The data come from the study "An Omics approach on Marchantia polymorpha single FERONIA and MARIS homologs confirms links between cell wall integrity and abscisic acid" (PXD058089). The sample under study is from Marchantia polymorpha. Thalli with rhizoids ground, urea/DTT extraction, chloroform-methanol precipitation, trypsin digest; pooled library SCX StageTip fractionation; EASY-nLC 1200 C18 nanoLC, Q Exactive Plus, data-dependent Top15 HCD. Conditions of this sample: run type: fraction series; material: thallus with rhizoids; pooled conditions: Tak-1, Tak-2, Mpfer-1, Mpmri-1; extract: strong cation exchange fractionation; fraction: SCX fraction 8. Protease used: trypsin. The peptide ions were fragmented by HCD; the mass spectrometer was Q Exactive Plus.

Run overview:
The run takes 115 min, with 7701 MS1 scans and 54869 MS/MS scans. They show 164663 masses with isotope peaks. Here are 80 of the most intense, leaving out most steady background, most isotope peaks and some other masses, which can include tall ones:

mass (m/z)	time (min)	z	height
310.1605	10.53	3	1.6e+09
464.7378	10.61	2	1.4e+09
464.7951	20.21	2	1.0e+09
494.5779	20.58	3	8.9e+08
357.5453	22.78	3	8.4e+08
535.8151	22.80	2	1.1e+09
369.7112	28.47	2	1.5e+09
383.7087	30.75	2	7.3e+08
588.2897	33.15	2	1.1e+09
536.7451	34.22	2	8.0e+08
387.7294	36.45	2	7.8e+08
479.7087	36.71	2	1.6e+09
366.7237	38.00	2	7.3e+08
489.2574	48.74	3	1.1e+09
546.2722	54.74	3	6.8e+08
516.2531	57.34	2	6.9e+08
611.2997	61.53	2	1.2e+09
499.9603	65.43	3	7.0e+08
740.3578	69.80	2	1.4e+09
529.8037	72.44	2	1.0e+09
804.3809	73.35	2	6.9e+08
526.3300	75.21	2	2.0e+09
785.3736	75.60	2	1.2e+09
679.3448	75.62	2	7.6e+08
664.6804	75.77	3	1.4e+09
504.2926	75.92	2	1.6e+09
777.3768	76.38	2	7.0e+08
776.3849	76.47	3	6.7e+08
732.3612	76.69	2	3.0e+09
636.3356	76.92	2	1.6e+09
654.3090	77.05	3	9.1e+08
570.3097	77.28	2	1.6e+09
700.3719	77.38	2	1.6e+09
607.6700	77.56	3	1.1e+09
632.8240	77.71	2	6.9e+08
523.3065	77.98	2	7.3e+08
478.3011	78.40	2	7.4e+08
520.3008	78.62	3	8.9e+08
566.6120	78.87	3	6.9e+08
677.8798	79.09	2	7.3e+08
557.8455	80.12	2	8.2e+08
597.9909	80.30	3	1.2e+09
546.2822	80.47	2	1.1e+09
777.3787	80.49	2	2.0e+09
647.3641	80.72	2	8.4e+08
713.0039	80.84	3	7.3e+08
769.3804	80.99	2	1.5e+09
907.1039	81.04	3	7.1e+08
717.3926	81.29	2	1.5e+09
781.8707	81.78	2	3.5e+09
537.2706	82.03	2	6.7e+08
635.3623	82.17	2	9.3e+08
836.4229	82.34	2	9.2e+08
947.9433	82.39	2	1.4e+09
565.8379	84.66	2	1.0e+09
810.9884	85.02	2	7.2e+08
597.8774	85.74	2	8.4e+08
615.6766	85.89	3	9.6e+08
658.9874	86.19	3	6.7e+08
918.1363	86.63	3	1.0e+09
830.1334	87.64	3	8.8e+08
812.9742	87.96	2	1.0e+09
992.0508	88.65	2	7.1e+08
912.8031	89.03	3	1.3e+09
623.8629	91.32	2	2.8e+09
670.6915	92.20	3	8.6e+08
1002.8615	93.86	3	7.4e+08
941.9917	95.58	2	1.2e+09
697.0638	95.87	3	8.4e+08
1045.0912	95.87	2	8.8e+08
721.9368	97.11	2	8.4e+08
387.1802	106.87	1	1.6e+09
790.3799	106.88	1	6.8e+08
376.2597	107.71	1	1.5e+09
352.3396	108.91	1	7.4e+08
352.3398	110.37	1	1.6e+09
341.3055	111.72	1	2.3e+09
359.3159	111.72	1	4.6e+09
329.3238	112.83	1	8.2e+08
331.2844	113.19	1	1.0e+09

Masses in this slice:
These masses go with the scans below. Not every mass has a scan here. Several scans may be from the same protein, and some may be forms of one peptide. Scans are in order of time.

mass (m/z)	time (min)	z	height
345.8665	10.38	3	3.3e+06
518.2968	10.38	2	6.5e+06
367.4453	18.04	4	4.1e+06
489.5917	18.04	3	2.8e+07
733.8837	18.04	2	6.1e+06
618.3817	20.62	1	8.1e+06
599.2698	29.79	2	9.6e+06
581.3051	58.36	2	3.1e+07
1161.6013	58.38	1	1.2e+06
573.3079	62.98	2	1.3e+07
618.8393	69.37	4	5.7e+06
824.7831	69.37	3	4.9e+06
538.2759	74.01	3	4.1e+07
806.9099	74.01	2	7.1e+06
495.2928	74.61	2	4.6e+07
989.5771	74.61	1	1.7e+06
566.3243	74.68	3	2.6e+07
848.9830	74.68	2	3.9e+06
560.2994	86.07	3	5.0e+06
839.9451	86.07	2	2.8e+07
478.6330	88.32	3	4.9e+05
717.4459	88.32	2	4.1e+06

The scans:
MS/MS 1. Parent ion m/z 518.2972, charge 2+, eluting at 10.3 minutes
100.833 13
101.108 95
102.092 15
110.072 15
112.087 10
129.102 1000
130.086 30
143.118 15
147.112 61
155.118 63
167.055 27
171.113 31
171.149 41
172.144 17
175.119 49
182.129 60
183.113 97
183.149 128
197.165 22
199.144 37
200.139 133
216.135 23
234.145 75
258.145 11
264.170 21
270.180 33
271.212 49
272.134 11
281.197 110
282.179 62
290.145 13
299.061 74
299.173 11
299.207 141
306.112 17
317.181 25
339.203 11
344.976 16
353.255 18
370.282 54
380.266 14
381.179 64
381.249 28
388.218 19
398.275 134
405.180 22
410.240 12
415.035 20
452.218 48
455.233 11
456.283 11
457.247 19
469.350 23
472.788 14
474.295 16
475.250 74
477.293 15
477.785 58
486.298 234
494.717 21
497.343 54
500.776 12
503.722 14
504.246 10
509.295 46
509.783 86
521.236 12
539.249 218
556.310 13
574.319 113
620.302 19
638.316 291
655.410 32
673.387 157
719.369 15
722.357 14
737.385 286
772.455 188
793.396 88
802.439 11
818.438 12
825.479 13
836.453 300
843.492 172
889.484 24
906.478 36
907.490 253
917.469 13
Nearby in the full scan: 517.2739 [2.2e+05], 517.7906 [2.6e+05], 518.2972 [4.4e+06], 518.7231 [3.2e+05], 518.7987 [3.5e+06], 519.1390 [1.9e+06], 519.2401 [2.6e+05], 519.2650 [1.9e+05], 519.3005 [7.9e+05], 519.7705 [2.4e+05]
Suggested sequence: KAVVVSAM(+15.99)SK [99%]
Source protein: ACT domain-containing protein (AXG93_3491s1010, A0A176VPN1)
Fragment assignments:
- 147.112: y1
- 234.145: y2
- 381.179: y3
- 452.218: y4
- 539.249: y5
- 638.316: y6
- 737.385: y7
- 836.453: y8
- 907.490: y9
- 200.139: b2
- 299.207: b3
- 398.275: b4
- 497.343: b5
- 655.410: b7
- 802.439: b8
- 889.484: b9
- 129.102: y1-18
- 130.086: y1-17
- 216.135: y2-18
- 317.181: y3-64
- 388.218: y4-64
- 475.250: y5-64
- 521.236: y5-18
- 574.319: y6-64
- 620.302: y6-18
- 673.387: y7-64
- 719.369: y7-18
- 772.455: y8-64
- 818.438: y8-18
- 843.492: y9-64
- 182.129: b2-18
- 183.113: b2-17
- 281.197: b3-18
- 282.179: b3-17
- 380.266: b4-18
- 381.249: b4-17
- 825.479: b9-64
- 101.108: a1
- 172.144: a2
- 271.212: a3
- 370.282: a4
- 469.350: a5
- 486.298: p-64(2+)
- 509.295: p-18(2+)
- 509.783: p-17(2+)
- 143.118: int(AV-28)
- 171.113: int(AV)
- 171.149: int(VV-28)
- 199.144: int(VV)
- 258.145: int(VSA)
- 270.180: int(AVV)
- 306.112: int(SAM(+15.99))
- 405.180: int(VSAM(+15.99))

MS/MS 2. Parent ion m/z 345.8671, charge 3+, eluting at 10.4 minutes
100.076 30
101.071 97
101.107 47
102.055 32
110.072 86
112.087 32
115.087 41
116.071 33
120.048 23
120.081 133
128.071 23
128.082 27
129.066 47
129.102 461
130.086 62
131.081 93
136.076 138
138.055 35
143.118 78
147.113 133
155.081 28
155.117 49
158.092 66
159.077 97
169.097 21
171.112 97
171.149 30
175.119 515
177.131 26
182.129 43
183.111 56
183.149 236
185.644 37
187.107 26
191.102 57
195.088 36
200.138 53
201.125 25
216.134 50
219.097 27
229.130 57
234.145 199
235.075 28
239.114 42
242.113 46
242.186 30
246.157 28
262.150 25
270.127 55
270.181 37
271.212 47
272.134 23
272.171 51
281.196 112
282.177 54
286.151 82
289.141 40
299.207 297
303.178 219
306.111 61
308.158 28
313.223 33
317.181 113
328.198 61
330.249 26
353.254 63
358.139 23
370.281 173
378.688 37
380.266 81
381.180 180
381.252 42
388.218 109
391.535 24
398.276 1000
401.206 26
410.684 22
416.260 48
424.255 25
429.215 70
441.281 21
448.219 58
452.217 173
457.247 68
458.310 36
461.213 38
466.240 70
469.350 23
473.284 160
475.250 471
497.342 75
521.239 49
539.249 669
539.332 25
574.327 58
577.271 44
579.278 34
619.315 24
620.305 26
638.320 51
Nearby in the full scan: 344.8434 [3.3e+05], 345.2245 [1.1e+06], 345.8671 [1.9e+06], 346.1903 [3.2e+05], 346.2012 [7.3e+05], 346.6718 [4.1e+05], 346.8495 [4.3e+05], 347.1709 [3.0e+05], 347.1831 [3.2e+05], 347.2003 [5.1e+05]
Same neutral mass as scan 1, at another charge and at about the same time. The peaks in common include that scan's b4, b5, y1, y2, y3, y4, y5 and y6.
Suggested sequence: KAVVVSAM(+15.99)SK [99%]
Source protein: ACT domain-containing protein (AXG93_3491s1010, A0A176VPN1)
Fragment assignments:
- 147.113: y1
- 234.145: y2
- 381.180: y3
- 452.217: y4
- 539.249: y5
- 270.127: y5(2+)
- 638.320: y6
- 200.138: b2
- 299.207: b3
- 398.276: b4
- 497.342: b5
- 129.102: y1-18
- 130.086: y1-17
- 216.134: y2-18
- 317.181: y3-64
- 388.218: y4-64
- 475.250: y5-64
- 521.239: y5-18
- 620.305: y6-18
- 182.129: b2-18
- 183.111: b2-17
- 281.196: b3-18
- 380.266: b4-18
- 381.252: b4-17
- 101.107: a1
- 271.212: a3
- 370.281: a4
- 469.350: a5
- 270.181: int(AVV)
- 306.111: int(SAM(+15.99))

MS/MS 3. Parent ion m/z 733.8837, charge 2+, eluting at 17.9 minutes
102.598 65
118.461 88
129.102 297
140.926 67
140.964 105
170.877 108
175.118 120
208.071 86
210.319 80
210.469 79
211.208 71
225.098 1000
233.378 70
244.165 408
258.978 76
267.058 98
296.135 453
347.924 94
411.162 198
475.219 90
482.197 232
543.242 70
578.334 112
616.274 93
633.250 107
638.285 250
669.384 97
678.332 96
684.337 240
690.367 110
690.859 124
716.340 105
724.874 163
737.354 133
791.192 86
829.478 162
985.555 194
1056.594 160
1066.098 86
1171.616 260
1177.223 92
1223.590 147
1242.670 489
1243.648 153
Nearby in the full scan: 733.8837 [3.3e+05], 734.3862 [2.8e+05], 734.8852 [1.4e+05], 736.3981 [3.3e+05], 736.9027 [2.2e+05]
Suggested sequence: SHADAGVVTQEKPK [99%]
Source protein: ACT domain-containing protein (AXG93_3491s1010, A0A176VPN1)
Fragment assignments:
- 244.165: y2
- 829.478: y7
- 985.555: y9
- 1056.594: y10
- 1171.616: y11
- 1242.670: y12
- 690.367: y13(2+)
- 225.098: b2
- 296.135: b3
- 411.162: b4
- 482.197: b5
- 638.285: b7
- 737.354: b8
- 1223.590: b12
- 129.102: y1-18
- 475.219: b10-17(2+)
- 724.874: p-18(2+)

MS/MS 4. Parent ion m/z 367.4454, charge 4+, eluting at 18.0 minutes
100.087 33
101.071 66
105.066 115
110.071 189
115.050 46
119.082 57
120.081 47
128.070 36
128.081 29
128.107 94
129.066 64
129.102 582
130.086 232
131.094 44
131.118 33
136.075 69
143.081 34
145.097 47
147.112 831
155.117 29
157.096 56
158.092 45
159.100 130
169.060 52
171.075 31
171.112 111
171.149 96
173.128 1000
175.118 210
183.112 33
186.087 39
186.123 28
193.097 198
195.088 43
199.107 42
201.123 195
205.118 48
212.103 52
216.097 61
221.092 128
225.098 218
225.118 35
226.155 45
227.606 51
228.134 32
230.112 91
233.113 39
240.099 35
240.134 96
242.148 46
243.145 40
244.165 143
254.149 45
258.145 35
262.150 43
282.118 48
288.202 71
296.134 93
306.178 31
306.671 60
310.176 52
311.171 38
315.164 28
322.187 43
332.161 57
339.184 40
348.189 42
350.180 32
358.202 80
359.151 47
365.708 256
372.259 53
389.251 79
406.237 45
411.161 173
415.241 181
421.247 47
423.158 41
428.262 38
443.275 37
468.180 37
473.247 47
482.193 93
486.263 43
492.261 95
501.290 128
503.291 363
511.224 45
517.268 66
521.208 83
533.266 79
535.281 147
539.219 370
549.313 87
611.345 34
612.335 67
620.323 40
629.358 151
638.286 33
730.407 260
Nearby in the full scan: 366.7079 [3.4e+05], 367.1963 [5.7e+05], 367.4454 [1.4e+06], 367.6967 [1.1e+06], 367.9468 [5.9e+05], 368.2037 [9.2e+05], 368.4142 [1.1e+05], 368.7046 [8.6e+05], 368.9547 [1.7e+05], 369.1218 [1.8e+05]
Same neutral mass as scan 3, in a different charge state and at about the same time. Recurring here: scan 3's b2, b3, b4, b5, b7 and y2.
Suggested sequence: SHADAGVVTQEKPK [99%]
Source protein: ACT domain-containing protein (AXG93_3491s1010, A0A176VPN1)
Fragment assignments:
- 147.112: y1
- 244.165: y2
- 372.259: y3
- 629.358: y5
- 730.407: y6
- 365.708: y6(2+)
- 415.241: y7(2+)
- 225.098: b2
- 296.134: b3
- 411.161: b4
- 482.193: b5
- 539.219: b6
- 638.286: b7
- 129.102: y1-18
- 130.086: y1-17
- 226.155: y2-18
- 242.148: y4-18(2+)
- 611.345: y5-18
- 612.335: y5-17
- 306.178: y5-18(2+)
- 306.671: y5-17(2+)
- 406.237: y7-18(2+)
- 521.208: b6-18
- 511.224: a6
- 228.134: int(AGV)
- 101.071: immonium Q
- 110.071: immonium H

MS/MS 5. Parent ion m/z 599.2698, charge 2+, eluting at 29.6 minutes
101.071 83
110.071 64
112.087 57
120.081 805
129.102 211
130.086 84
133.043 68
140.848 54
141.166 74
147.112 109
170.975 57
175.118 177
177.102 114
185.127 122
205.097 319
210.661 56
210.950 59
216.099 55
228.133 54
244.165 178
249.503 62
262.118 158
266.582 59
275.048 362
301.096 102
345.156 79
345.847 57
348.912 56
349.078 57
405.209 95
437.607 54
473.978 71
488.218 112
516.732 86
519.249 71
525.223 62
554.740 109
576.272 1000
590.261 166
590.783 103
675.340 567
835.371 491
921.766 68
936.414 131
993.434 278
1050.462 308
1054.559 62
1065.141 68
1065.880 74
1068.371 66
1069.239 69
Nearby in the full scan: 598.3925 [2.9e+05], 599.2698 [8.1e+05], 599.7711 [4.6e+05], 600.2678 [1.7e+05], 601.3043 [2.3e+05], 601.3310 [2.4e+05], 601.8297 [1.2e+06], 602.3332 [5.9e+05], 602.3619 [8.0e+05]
Suggested sequence: FGGTC(+57.02)VGNTER [99%]
Source protein: ACT domain-containing protein (AXG93_3491s1010, A0A176VPN1)
Fragment assignments:
- 175.118: y1
- 405.209: y3
- 519.249: y4
- 576.272: y5
- 675.340: y6
- 835.371: y7
- 936.414: y8
- 993.434: y9
- 1050.462: y10
- 205.097: b2
- 262.118: b3
- 488.218: y9-18(2+)
- 516.732: y10-18(2+)
- 345.156: b4-18
- 177.102: a2
- 590.261: p-18(2+)
- 216.099: int(NT)
- 112.087: immonium R-17
- 120.081: immonium F
- 133.043: immonium C(cam)

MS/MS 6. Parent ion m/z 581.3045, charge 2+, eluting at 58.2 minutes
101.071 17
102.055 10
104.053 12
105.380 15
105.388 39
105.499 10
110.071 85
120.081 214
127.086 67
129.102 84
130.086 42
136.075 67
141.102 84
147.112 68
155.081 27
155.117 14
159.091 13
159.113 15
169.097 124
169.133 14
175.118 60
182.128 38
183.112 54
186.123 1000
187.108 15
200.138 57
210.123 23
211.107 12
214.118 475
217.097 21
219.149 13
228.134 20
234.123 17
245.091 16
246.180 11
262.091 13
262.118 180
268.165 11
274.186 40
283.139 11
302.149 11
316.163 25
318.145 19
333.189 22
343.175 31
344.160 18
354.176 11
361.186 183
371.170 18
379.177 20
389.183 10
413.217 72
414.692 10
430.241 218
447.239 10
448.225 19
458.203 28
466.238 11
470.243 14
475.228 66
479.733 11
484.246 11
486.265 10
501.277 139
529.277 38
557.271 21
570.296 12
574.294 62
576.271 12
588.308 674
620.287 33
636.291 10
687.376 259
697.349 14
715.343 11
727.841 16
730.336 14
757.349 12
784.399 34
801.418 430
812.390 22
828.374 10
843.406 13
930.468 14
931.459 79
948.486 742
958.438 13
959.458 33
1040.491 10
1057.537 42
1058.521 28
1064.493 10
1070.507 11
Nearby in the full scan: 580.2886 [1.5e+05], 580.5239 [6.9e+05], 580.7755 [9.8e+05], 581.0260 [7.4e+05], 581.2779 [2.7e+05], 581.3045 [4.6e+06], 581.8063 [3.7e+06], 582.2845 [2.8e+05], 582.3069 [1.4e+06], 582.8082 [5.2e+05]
Suggested sequence: NVFNVSAPGTR [99%]
Source protein: ACT domain-containing protein (AXG93_3491s1010, A0A176VPN1)
Fragment assignments:
- 175.118: y1
- 333.189: y3
- 430.241: y4
- 501.277: y5
- 588.308: y6
- 687.376: y7
- 801.418: y8
- 948.486: y9
- 214.118: b2
- 361.186: b3
- 475.228: b4
- 574.294: b5
- 316.163: y3-17
- 413.217: y4-17
- 484.246: y5-17
- 570.296: y6-18
- 784.399: y8-17
- 930.468: y9-18
- 931.459: y9-17
- 466.238: y9-17(2+)
- 343.175: b3-18
- 344.160: b3-17
- 458.203: b4-17
- 557.271: b5-17
- 715.343: b7-17
- 812.390: b8-17
- 186.123: a2
- 127.086: int(PG-28)
- 141.102: int(AP-28)
- 155.081: int(PG)
- 159.113: int(VS-28)
- 169.097: int(AP)
- 187.108: int(VS)
- 234.123: int(FN-28)
- 262.118: int(FN)
- 120.081: immonium F

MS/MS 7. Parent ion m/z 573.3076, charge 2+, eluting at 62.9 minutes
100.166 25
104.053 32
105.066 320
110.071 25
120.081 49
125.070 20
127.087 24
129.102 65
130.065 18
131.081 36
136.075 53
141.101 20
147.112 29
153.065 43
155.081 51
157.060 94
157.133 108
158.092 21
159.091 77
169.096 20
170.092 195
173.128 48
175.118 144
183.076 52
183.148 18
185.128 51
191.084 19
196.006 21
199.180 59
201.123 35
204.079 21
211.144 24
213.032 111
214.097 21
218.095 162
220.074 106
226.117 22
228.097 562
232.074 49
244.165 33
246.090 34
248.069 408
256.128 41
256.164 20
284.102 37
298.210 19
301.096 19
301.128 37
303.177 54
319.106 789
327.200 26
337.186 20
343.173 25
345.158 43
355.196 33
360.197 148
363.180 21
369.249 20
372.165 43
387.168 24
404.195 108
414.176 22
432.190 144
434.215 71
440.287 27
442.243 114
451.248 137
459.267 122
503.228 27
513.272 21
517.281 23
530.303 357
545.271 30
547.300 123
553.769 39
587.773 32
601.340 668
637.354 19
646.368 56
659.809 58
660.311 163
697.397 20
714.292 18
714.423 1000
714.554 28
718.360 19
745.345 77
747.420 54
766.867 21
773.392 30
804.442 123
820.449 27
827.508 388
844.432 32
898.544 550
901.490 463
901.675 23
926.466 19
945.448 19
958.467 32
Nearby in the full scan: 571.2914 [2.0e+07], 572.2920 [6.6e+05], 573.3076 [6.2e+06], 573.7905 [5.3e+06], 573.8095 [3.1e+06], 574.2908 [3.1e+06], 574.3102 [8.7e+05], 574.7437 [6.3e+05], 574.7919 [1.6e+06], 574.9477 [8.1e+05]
Suggested sequence: SC(+57.02)AILAAVGQR [99%]
Source protein: ACT domain-containing protein (AXG93_3491s1010, A0A176VPN1)
Fragment assignments:
- 175.118: y1
- 303.177: y2
- 360.197: y3
- 459.267: y4
- 530.303: y5
- 601.340: y6
- 714.423: y7
- 827.508: y8
- 898.544: y9
- 248.069: b2
- 319.106: b3
- 432.190: b4
- 545.271: b5
- 158.092: y1-17
- 343.173: y3-17
- 442.243: y4-17
- 513.272: y5-17
- 697.397: y7-17
- 301.096: b3-18
- 414.176: b4-18
- 220.074: a2
- 404.195: a4
- 517.281: a5
- 157.133: int(AI-28)
- 185.128: int(AI)
- 204.079: int(C(+57.02)A-28)
- 232.074: int(C(+57.02)A)
- 256.164: int(LAA)
- 298.210: int(AIL)
- 345.158: int(C(+57.02)AI)
- 369.249: int(AILA)
Probably co-isolated: NMPGTVIAMGR/2 at m/z 573.79, with b2 246.090, y3 363.180, y4 434.215, y5 547.300, y6 646.368, y7 747.420, y8 804.442, y9 901.490

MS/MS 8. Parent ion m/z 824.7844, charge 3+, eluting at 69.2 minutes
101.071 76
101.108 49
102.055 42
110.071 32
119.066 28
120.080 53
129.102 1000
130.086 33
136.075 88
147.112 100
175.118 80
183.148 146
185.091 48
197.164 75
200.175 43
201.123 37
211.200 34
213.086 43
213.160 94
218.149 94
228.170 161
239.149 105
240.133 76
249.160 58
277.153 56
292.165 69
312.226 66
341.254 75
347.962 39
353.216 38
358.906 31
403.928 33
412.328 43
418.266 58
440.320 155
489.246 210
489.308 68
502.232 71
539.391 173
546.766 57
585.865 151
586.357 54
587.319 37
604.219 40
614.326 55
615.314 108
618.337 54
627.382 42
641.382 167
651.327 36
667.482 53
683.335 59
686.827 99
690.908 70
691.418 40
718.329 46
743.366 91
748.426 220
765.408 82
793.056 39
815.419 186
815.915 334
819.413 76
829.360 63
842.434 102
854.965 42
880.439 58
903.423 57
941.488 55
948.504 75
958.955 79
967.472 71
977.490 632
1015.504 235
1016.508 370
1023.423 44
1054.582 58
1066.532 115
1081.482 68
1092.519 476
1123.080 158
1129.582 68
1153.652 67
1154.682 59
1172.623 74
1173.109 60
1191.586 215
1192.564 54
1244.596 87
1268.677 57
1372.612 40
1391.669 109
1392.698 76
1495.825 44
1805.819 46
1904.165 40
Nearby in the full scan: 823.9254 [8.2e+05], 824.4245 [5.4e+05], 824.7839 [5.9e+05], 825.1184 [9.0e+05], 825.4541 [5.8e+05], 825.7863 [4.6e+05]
Suggested sequence: KVLVVKPTSSNQVDPDFEASLAK [99%]
Source protein: ACT domain-containing protein (AXG93_3491s1010, A0A176VPN1)
Fragment assignments:
- 147.112: y1
- 218.149: y2
- 418.266: y4
- 489.308: y5
- 618.337: y6
- 765.408: y7
- 880.439: y8
- 977.490: y9
- 489.246: y9(2+)
- 1092.519: y10
- 546.766: y10(2+)
- 1191.586: y11
- 1805.819: y17
- 903.423: y17(2+)
- 967.472: y18(2+)
- 1066.532: y20(2+)
- 1123.080: y21(2+)
- 1172.623: y22(2+)
- 228.170: b2
- 341.254: b3
- 440.320: b4
- 539.391: b5
- 667.482: b6
- 641.382: b12(2+)
- 690.908: b13(2+)
- 1495.825: b14
- 748.426: b14(2+)
- 129.102: y1-18
- 130.086: y1-17
- 201.123: y2-17
- 651.327: y12-18(2+)
- 958.955: y18-17(2+)
- 101.108: a1
- 200.175: a2
- 412.328: a4
- 185.091: int(DP-28)
- 213.086: int(DP)
- 213.160: int(VL)
- 312.226: int(VLV)
- 101.071: immonium Q
- 102.055: immonium E
- 120.080: immonium F

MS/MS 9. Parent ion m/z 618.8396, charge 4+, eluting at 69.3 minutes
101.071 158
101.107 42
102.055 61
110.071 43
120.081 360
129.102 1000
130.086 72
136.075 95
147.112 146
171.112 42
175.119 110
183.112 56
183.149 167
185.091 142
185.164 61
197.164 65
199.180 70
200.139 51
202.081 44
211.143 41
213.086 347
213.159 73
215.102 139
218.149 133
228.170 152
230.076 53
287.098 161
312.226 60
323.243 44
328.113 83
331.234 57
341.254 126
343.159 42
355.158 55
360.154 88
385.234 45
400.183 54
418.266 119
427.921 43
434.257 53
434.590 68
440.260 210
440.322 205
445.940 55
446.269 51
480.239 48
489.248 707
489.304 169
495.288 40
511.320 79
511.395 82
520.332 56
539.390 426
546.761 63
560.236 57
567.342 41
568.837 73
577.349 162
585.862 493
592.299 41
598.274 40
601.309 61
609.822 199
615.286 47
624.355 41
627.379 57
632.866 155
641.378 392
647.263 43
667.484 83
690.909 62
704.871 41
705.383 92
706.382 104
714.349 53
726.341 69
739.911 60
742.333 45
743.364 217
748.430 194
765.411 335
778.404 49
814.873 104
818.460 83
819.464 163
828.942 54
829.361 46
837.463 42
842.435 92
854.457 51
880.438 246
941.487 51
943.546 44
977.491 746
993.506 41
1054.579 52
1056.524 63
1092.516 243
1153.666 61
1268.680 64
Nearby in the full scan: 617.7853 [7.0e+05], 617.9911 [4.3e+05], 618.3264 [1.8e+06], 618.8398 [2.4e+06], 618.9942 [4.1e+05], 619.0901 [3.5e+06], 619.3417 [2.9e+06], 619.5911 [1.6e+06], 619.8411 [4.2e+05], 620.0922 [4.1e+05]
The same neutral mass as scan 8, at another charge and at about the same time. The peaks in common include scan 8's y4, y5, y7, y8, y9, y9(2+), y10 and y10(2+).
Suggested sequence: KVLVVKPTSSNQVDPDFEASLAK [99%]
Source protein: ACT domain-containing protein (AXG93_3491s1010, A0A176VPN1)
Fragment assignments:
- 147.112: y1
- 218.149: y2
- 331.234: y3
- 418.266: y4
- 489.304: y5
- 765.411: y7
- 880.438: y8
- 977.491: y9
- 489.248: y9(2+)
- 1092.516: y10
- 546.761: y10(2+)
- 228.170: b2
- 341.254: b3
- 440.322: b4
- 539.390: b5
- 667.484: b6
- 520.332: b10(2+)
- 577.349: b11(2+)
- 385.234: b11(3+)
- 641.378: b12(2+)
- 427.921: b12(3+)
- 690.909: b13(2+)
- 748.430: b14(2+)
- 854.457: b16(2+)
- 129.102: y1-18
- 130.086: y1-17
- 200.139: y2-18
- 480.239: y9-18(2+)
- 211.143: b2-17
- 323.243: b3-18
- 511.320: b10-18(2+)
- 568.837: b11-17(2+)
- 632.866: b12-17(2+)
- 739.911: b14-17(2+)
- 101.107: a1
- 511.395: a5
- 185.091: int(DP-28)
- 185.164: int(VL-28)
- 202.081: int(SN)
- 213.086: int(DP)
- 213.159: int(VL)
- 215.102: int(VD)
- 312.226: int(VLV)
- 328.113: int(DPD)
- 343.159: int(QVD)
- 360.154: int(PDF)
- 560.236: int(PDFEA)
- 647.263: int(PDFEAS)
- 101.071: immonium Q
- 102.055: immonium E
- 120.081: immonium F

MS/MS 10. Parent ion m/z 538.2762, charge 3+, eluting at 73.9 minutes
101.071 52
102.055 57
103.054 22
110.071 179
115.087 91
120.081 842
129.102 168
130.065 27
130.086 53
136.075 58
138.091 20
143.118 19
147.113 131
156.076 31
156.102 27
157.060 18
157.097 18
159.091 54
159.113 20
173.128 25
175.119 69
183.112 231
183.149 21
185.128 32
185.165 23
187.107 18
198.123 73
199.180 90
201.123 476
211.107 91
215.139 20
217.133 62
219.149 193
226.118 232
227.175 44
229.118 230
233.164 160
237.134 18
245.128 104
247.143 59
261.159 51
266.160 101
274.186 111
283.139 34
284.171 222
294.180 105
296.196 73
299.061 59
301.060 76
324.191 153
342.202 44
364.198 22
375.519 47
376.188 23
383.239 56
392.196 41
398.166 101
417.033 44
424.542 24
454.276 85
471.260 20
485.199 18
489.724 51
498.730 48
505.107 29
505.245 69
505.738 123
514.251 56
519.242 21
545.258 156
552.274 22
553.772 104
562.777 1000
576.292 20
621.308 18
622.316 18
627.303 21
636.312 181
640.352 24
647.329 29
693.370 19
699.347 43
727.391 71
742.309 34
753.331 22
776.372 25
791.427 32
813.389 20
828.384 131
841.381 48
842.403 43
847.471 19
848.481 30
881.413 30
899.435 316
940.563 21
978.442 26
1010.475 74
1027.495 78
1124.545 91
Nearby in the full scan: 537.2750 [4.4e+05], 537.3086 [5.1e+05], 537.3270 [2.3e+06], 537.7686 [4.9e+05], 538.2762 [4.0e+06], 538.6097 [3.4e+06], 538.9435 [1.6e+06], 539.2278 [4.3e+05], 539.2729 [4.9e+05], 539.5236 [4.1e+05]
Suggested sequence: EVIFPQGDSWAVHK [99%]
Source protein: ACT domain-containing protein (AXG93_3491s1010, A0A176VPN1)
Fragment assignments:
- 147.113: y1
- 284.171: y2
- 383.239: y3
- 454.276: y4
- 640.352: y5
- 727.391: y6
- 364.198: y6(2+)
- 899.435: y8
- 1027.495: y9
- 514.251: y9(2+)
- 1124.545: y10
- 562.777: y10(2+)
- 636.312: y11(2+)
- 424.542: y11(3+)
- 229.118: b2
- 342.202: b3
- 129.102: y1-18
- 130.086: y1-17
- 266.160: y2-18
- 1010.475: y9-17
- 505.245: y9-18(2+)
- 505.738: y9-17(2+)
- 553.772: y10-18(2+)
- 627.303: y11-18(2+)
- 211.107: b2-18
- 324.191: b3-18
- 471.260: b4-18
- 102.055: a1
- 201.123: a2
- 198.123: int(PQ-28)
- 217.133: int(FP-28)
- 226.118: int(PQ)
- 233.164: int(IF-28)
- 237.134: int(VH)
- 245.128: int(FP)
- 261.159: int(IF)
- 283.139: int(PQG)
- 398.166: int(PQGD)
- 485.199: int(PQGDS)
- 101.071: immonium Q
- 110.071: immonium H
- 120.081: immonium F
- 159.091: immonium W

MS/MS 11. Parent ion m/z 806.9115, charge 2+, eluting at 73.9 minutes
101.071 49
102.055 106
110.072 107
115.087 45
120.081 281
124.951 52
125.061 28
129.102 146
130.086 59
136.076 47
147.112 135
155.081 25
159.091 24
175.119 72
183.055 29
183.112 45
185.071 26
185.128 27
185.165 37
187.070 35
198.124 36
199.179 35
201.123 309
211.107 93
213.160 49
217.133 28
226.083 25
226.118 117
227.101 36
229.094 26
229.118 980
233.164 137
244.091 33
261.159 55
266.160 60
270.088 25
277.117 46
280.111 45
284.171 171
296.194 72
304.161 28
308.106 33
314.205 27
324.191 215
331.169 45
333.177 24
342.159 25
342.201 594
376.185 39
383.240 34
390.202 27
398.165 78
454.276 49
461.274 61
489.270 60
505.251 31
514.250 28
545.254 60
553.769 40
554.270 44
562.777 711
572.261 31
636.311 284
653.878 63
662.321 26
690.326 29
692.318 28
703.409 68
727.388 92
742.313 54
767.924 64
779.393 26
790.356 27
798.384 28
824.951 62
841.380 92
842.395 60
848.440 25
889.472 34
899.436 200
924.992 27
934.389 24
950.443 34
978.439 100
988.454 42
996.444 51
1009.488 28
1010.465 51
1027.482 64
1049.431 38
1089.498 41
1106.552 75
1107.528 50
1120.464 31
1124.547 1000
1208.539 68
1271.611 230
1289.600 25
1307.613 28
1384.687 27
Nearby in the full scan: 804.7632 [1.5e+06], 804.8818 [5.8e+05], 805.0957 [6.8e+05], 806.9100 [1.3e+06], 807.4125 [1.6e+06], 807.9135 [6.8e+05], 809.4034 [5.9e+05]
Same neutral mass as scan 10, in a different charge state and at about the same time. Shared peaks include that scan's y3, y4, y6, y8, y9(2+), y10, y10(2+) and y11(2+).
Suggested sequence: EVIFPQGDSWAVHK [99%]
Source protein: ACT domain-containing protein (AXG93_3491s1010, A0A176VPN1)
Fragment assignments:
- 147.112: y1
- 284.171: y2
- 383.240: y3
- 454.276: y4
- 727.388: y6
- 899.436: y8
- 514.250: y9(2+)
- 1124.547: y10
- 562.777: y10(2+)
- 1271.611: y11
- 636.311: y11(2+)
- 1384.687: y12
- 229.118: b2
- 342.201: b3
- 489.270: b4
- 129.102: y1-18
- 130.086: y1-17
- 266.160: y2-18
- 1009.488: y9-18
- 1010.465: y9-17
- 505.251: y9-18(2+)
- 1107.528: y10-17
- 553.769: y10-18(2+)
- 211.107: b2-18
- 324.191: b3-18
- 102.055: a1
- 201.123: a2
- 314.205: a3
- 461.274: a4
- 185.165: int(VI-28)
- 198.124: int(PQ-28)
- 213.160: int(VI)
- 226.118: int(PQ)
- 233.164: int(IF-28)
- 261.159: int(IF)
- 398.165: int(PQGD)
- 101.071: immonium Q
- 110.072: immonium H
- 120.081: immonium F
- 159.091: immonium W
- 554.270: y10-18(2+) 13C

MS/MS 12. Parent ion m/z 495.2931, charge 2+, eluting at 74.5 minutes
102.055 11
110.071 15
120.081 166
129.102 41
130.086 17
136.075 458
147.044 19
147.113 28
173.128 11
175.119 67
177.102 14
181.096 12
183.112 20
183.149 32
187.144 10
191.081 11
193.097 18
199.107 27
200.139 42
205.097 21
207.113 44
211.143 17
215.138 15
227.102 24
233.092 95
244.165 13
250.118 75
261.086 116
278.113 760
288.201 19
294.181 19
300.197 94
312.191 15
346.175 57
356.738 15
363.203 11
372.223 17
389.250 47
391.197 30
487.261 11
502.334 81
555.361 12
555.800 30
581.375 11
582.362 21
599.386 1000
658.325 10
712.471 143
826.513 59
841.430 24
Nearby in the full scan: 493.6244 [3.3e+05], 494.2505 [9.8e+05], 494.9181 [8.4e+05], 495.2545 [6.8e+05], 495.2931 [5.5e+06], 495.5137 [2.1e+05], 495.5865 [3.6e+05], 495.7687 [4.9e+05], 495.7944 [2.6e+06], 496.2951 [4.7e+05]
Suggested sequence: YNIPITIR [99%]
Source protein: ACT domain-containing protein (AXG93_3491s1010, A0A176VPN1)
Fragment assignments:
- 175.119: y1
- 288.201: y2
- 389.250: y3
- 502.334: y4
- 599.386: y5
- 300.197: y5(2+)
- 712.471: y6
- 356.738: y6(2+)
- 826.513: y7
- 278.113: b2
- 391.197: b3
- 372.223: y3-17
- 581.375: y5-18
- 582.362: y5-17
- 261.086: b2-17
- 250.118: a2
- 363.203: a3
- 183.149: int(IP-28)
- 187.144: int(IT-28)
- 211.143: int(IP)
- 215.138: int(IT)
- 294.181: int(PIT-18)
- 312.191: int(PIT)
- 136.075: immonium Y

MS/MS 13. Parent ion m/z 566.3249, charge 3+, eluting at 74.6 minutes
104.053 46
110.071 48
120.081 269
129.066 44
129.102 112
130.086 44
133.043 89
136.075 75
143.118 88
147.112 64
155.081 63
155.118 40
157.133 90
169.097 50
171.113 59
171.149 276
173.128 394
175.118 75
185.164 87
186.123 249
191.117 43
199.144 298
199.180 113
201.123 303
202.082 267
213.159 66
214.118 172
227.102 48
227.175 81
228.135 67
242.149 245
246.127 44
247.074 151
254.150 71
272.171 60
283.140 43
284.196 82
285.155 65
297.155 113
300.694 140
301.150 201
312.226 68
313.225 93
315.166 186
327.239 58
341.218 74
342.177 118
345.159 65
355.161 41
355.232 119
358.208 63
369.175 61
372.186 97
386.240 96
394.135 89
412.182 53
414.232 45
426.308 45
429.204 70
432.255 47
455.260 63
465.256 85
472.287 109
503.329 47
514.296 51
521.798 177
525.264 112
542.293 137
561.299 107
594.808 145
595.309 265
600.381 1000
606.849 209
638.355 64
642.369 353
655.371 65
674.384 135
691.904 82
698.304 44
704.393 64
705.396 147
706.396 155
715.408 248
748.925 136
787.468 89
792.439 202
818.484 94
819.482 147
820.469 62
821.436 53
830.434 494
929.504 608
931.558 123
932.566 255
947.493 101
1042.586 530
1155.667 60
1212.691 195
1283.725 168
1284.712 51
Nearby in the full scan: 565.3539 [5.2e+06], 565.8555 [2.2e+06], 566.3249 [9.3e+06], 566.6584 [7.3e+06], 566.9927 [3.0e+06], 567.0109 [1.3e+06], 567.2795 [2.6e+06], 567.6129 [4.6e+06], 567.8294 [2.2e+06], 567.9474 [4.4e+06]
Suggested sequence: ISNVAGIIVDDPSLRK [99%]
Source protein: ACT domain-containing protein (AXG93_3491s1010, A0A176VPN1)
Fragment assignments:
- 147.112: y1
- 503.329: y4
- 600.381: y5
- 300.694: y5(2+)
- 715.408: y6
- 358.208: y6(2+)
- 830.434: y7
- 929.504: y8
- 465.256: y8(2+)
- 1042.586: y9
- 521.798: y9(2+)
- 1155.667: y10
- 1212.691: y11
- 606.849: y11(2+)
- 1283.725: y12
- 642.369: y12(2+)
- 691.904: y13(2+)
- 748.925: y14(2+)
- 792.439: y15(2+)
- 201.123: b2
- 315.166: b3
- 414.232: b4
- 542.293: b6
- 655.371: b7
- 129.102: y1-18
- 130.086: y1-17
- 297.155: b3-18
- 525.264: b6-17
- 638.355: b7-17
- 173.128: a2
- 386.240: a4
- 514.296: a6
- 129.066: int(AG)
- 143.118: int(VA-28)
- 171.113: int(VA)
- 185.164: int(IV-28)
- 186.123: int(NV-28)
- 199.180: int(II-28)
- 202.082: int(SN)
- 213.159: int(IV)
- 214.118: int(NV)
- 227.175: int(II)
- 228.135: int(VAG)
- 242.149: int(AGI)
- 283.140: int(SNV-18)
- 284.196: int(GII)
- 285.155: int(NVA)
- 301.150: int(SNV)
- 341.218: int(VAGI)
- 342.177: int(NVAG)
- 355.232: int(AGII)
- 372.186: int(SNVA)

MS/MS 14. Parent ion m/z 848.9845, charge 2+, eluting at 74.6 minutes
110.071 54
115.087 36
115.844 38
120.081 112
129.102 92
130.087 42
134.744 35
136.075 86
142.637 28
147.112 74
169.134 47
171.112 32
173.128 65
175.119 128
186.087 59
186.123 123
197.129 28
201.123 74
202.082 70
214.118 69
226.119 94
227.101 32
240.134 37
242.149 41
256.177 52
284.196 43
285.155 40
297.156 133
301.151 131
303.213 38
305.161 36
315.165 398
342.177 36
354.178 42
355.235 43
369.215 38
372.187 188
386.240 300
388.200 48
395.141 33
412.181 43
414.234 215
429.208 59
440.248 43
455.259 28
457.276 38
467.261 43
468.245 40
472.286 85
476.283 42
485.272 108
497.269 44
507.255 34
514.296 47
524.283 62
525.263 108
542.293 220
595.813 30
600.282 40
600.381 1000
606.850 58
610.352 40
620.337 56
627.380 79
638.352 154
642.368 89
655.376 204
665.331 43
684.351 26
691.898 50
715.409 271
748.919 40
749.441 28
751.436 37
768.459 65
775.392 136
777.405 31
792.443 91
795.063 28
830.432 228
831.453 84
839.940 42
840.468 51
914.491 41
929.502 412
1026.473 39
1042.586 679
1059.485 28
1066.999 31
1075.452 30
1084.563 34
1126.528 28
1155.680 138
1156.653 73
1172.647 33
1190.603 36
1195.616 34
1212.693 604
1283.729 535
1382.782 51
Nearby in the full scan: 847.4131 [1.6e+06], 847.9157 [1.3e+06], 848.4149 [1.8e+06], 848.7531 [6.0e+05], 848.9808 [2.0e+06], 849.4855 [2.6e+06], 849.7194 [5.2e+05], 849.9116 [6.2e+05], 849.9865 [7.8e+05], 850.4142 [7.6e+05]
Same neutral mass as scan 13, at another charge and at about the same time. Shared peaks include scan 13's y10, y11, y11(2+), y12, y12(2+), y13(2+), y14(2+) and y15(2+).
Suggested sequence: ISNVAGIIVDDPSLRK [99%]
Source protein: ACT domain-containing protein (AXG93_3491s1010, A0A176VPN1)
Fragment assignments:
- 147.112: y1
- 303.213: y2
- 600.381: y5
- 715.409: y6
- 830.432: y7
- 929.502: y8
- 1042.586: y9
- 1155.680: y10
- 1212.693: y11
- 606.850: y11(2+)
- 1283.729: y12
- 642.368: y12(2+)
- 691.898: y13(2+)
- 748.919: y14(2+)
- 792.443: y15(2+)
- 201.123: b2
- 315.165: b3
- 414.234: b4
- 485.272: b5
- 542.293: b6
- 655.376: b7
- 768.459: b8
- 129.102: y1-18
- 130.087: y1-17
- 297.156: b3-18
- 467.261: b5-18
- 468.245: b5-17
- 524.283: b6-18
- 525.263: b6-17
- 638.352: b7-17
- 751.436: b8-17
- 173.128: a2
- 386.240: a4
- 457.276: a5
- 514.296: a6
- 627.380: a7
- 840.468: p-17(2+)
- 171.112: int(VA)
- 186.123: int(NV-28)
- 202.082: int(SN)
- 214.118: int(NV)
- 242.149: int(AGI)
- 284.196: int(GII)
- 285.155: int(NVA)
- 301.151: int(SNV)
- 342.177: int(NVAG)
- 355.235: int(AGII)
- 372.187: int(SNVA)

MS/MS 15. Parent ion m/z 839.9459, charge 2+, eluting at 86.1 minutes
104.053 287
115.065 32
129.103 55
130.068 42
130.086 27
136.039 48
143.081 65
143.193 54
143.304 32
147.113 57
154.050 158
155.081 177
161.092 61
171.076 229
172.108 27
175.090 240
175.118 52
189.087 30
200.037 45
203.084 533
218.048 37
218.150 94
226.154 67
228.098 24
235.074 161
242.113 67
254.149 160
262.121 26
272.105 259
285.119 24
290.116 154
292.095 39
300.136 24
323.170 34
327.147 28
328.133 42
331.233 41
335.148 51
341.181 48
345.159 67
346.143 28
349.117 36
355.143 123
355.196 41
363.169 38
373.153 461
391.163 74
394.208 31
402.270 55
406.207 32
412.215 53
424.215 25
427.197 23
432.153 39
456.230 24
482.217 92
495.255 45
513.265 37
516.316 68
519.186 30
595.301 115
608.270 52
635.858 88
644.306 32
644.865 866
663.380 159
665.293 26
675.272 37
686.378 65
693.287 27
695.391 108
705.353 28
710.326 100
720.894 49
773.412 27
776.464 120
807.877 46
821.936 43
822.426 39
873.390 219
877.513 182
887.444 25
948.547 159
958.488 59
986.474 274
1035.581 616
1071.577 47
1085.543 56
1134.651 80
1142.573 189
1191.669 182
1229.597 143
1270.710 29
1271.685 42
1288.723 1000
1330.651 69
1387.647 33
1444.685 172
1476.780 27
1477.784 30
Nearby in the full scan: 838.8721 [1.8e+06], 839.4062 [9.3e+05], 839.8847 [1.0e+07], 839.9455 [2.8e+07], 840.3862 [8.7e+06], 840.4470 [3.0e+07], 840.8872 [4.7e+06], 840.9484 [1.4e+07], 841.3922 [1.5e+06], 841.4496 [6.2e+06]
Suggested sequence: MASTPGVSATLFNALAK [99%]
Source protein: ACT domain-containing protein (AXG93_3491s1010, A0A176VPN1)
Fragment assignments:
- 147.113: y1
- 218.150: y2
- 331.233: y3
- 402.270: y4
- 516.316: y5
- 663.380: y6
- 776.464: y7
- 877.513: y8
- 948.547: y9
- 1035.581: y10
- 1134.651: y11
- 1191.669: y12
- 1288.723: y13
- 644.865: y13(2+)
- 695.391: y14(2+)
- 203.084: b2
- 290.116: b3
- 391.163: b4
- 644.306: b7
- 129.103: y1-18
- 130.086: y1-17
- 1270.710: y13-18
- 1271.685: y13-17
- 635.858: y13-18(2+)
- 686.378: y14-18(2+)
- 272.105: b3-18
- 373.153: b4-18
- 1330.651: b14-18
- 175.090: a2
- 262.121: a3
- 363.169: a4
- 155.081: int(PG)
- 161.092: int(ST-28)
- 171.076: int(ST-18)
- 189.087: int(ST)
- 254.149: int(PGV)
- 341.181: int(PGVS)
- 355.196: int(TPGV)
- 412.215: int(PGVSA)
- 513.265: int(PGVSAT)
- 104.053: immonium M
Probably co-isolated: SM(+15.99)GGTSGVIYDIFC(+57.02)R/2 at m/z 839.88, with y1 175.118, b2 235.074, b3 292.095, y2 335.148, b4 349.117, y3 482.217, y4 595.301, b8 693.287, y5 710.326, y6 873.390, y7 986.474, y8 1085.543, y10 1229.597, y13 1444.685

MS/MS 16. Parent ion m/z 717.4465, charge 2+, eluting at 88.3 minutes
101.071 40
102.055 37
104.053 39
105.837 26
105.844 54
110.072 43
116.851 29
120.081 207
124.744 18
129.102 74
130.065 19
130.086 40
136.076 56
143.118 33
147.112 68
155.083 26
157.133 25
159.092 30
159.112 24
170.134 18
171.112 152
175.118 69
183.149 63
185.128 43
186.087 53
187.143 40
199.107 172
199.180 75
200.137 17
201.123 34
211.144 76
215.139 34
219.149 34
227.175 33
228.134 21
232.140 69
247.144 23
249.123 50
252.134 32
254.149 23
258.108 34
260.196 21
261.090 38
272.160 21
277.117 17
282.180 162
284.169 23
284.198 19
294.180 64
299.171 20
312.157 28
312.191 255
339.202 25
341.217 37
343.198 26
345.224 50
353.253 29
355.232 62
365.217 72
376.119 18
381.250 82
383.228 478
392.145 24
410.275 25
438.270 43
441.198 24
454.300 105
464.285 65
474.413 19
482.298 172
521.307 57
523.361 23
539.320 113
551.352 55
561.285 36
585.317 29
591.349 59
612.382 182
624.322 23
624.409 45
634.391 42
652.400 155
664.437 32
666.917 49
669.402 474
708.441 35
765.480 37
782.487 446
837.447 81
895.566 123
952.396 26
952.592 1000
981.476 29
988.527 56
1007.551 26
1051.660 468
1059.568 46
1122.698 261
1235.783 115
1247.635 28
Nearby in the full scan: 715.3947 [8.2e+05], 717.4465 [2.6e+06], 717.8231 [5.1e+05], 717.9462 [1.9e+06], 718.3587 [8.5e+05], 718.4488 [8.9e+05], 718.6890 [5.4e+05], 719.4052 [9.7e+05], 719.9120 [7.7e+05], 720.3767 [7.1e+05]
Suggested sequence: TPLAVGIIGPGLIGR [99%]
Source protein: ACT domain-containing protein (AXG93_3491s1010, A0A176VPN1)
Fragment assignments:
- 175.118: y1
- 232.140: y2
- 345.224: y3
- 612.382: y6
- 669.402: y7
- 782.487: y8
- 895.566: y9
- 952.592: y10
- 1051.660: y11
- 1122.698: y12
- 1235.783: y13
- 666.917: y14(2+)
- 199.107: b2
- 312.191: b3
- 383.228: b4
- 482.298: b5
- 539.320: b6
- 652.400: b7
- 765.480: b8
- 294.180: b3-18
- 365.217: b4-18
- 464.285: b5-18
- 521.307: b6-18
- 634.391: b7-18
- 171.112: a2
- 284.198: a3
- 355.232: a4
- 454.300: a5
- 624.409: a7
- 708.441: p-18(2+)
- 155.083: int(GP)
- 157.133: int(LA-28)
- 183.149: int(PL-28)
- 185.128: int(LA)
- 199.180: int(II-28)
- 211.144: int(PL)
- 227.175: int(II)
- 228.134: int(AVG)
- 282.180: int(PLA)
- 341.217: int(LAVG)
- 381.250: int(PLAV)
- 438.270: int(PLAVG)
- 551.352: int(PLAVGI)

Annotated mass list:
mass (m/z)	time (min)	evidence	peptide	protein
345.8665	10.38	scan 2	KAVVVSAM(+15.99)SK	ACT domain-containing protein (A0A176VPN1)
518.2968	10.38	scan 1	KAVVVSAM(+15.99)SK	ACT domain-containing protein (A0A176VPN1)
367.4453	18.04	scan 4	SHADAGVVTQEKPK	ACT domain-containing protein (A0A176VPN1)
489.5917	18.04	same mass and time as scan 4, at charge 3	SHADAGVVTQEKPK	ACT domain-containing protein (A0A176VPN1)
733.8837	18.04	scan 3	SHADAGVVTQEKPK	ACT domain-containing protein (A0A176VPN1)
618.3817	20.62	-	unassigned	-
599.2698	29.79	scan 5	FGGTC(+57.02)VGNTER	ACT domain-containing protein (A0A176VPN1)
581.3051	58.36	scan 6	NVFNVSAPGTR	ACT domain-containing protein (A0A176VPN1)
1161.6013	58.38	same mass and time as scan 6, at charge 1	NVFNVSAPGTR	ACT domain-containing protein (A0A176VPN1)
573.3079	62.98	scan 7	SC(+57.02)AILAAVGQR	ACT domain-containing protein (A0A176VPN1)
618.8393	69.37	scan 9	KVLVVKPTSSNQVDPDFEASLAK	ACT domain-containing protein (A0A176VPN1)
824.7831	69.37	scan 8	KVLVVKPTSSNQVDPDFEASLAK	ACT domain-containing protein (A0A176VPN1)
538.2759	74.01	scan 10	EVIFPQGDSWAVHK	ACT domain-containing protein (A0A176VPN1)
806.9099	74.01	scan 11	EVIFPQGDSWAVHK	ACT domain-containing protein (A0A176VPN1)
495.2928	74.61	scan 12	YNIPITIR	ACT domain-containing protein (A0A176VPN1)
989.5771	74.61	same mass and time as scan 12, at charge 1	YNIPITIR	ACT domain-containing protein (A0A176VPN1)
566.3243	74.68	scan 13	ISNVAGIIVDDPSLRK	ACT domain-containing protein (A0A176VPN1)
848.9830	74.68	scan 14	ISNVAGIIVDDPSLRK	ACT domain-containing protein (A0A176VPN1)
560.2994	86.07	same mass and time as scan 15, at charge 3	MASTPGVSATLFNALAK	ACT domain-containing protein (A0A176VPN1)
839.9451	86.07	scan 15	MASTPGVSATLFNALAK	ACT domain-containing protein (A0A176VPN1)
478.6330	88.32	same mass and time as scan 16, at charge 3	TPLAVGIIGPGLIGR	ACT domain-containing protein (A0A176VPN1)
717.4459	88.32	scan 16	TPLAVGIIGPGLIGR	ACT domain-containing protein (A0A176VPN1)

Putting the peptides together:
- Scans 1, 2, 3, 4, 5, 6, 7, 8, 9, 10, 11, 12, 13, 14, 15 and 16: 11 peptides of ACT domain-containing protein (AXG93_3491s1010, A0A176VPN1). These scans cover residues 76-139, 248-270, 374-392, 507-534 and 576-590 of its 937 residues.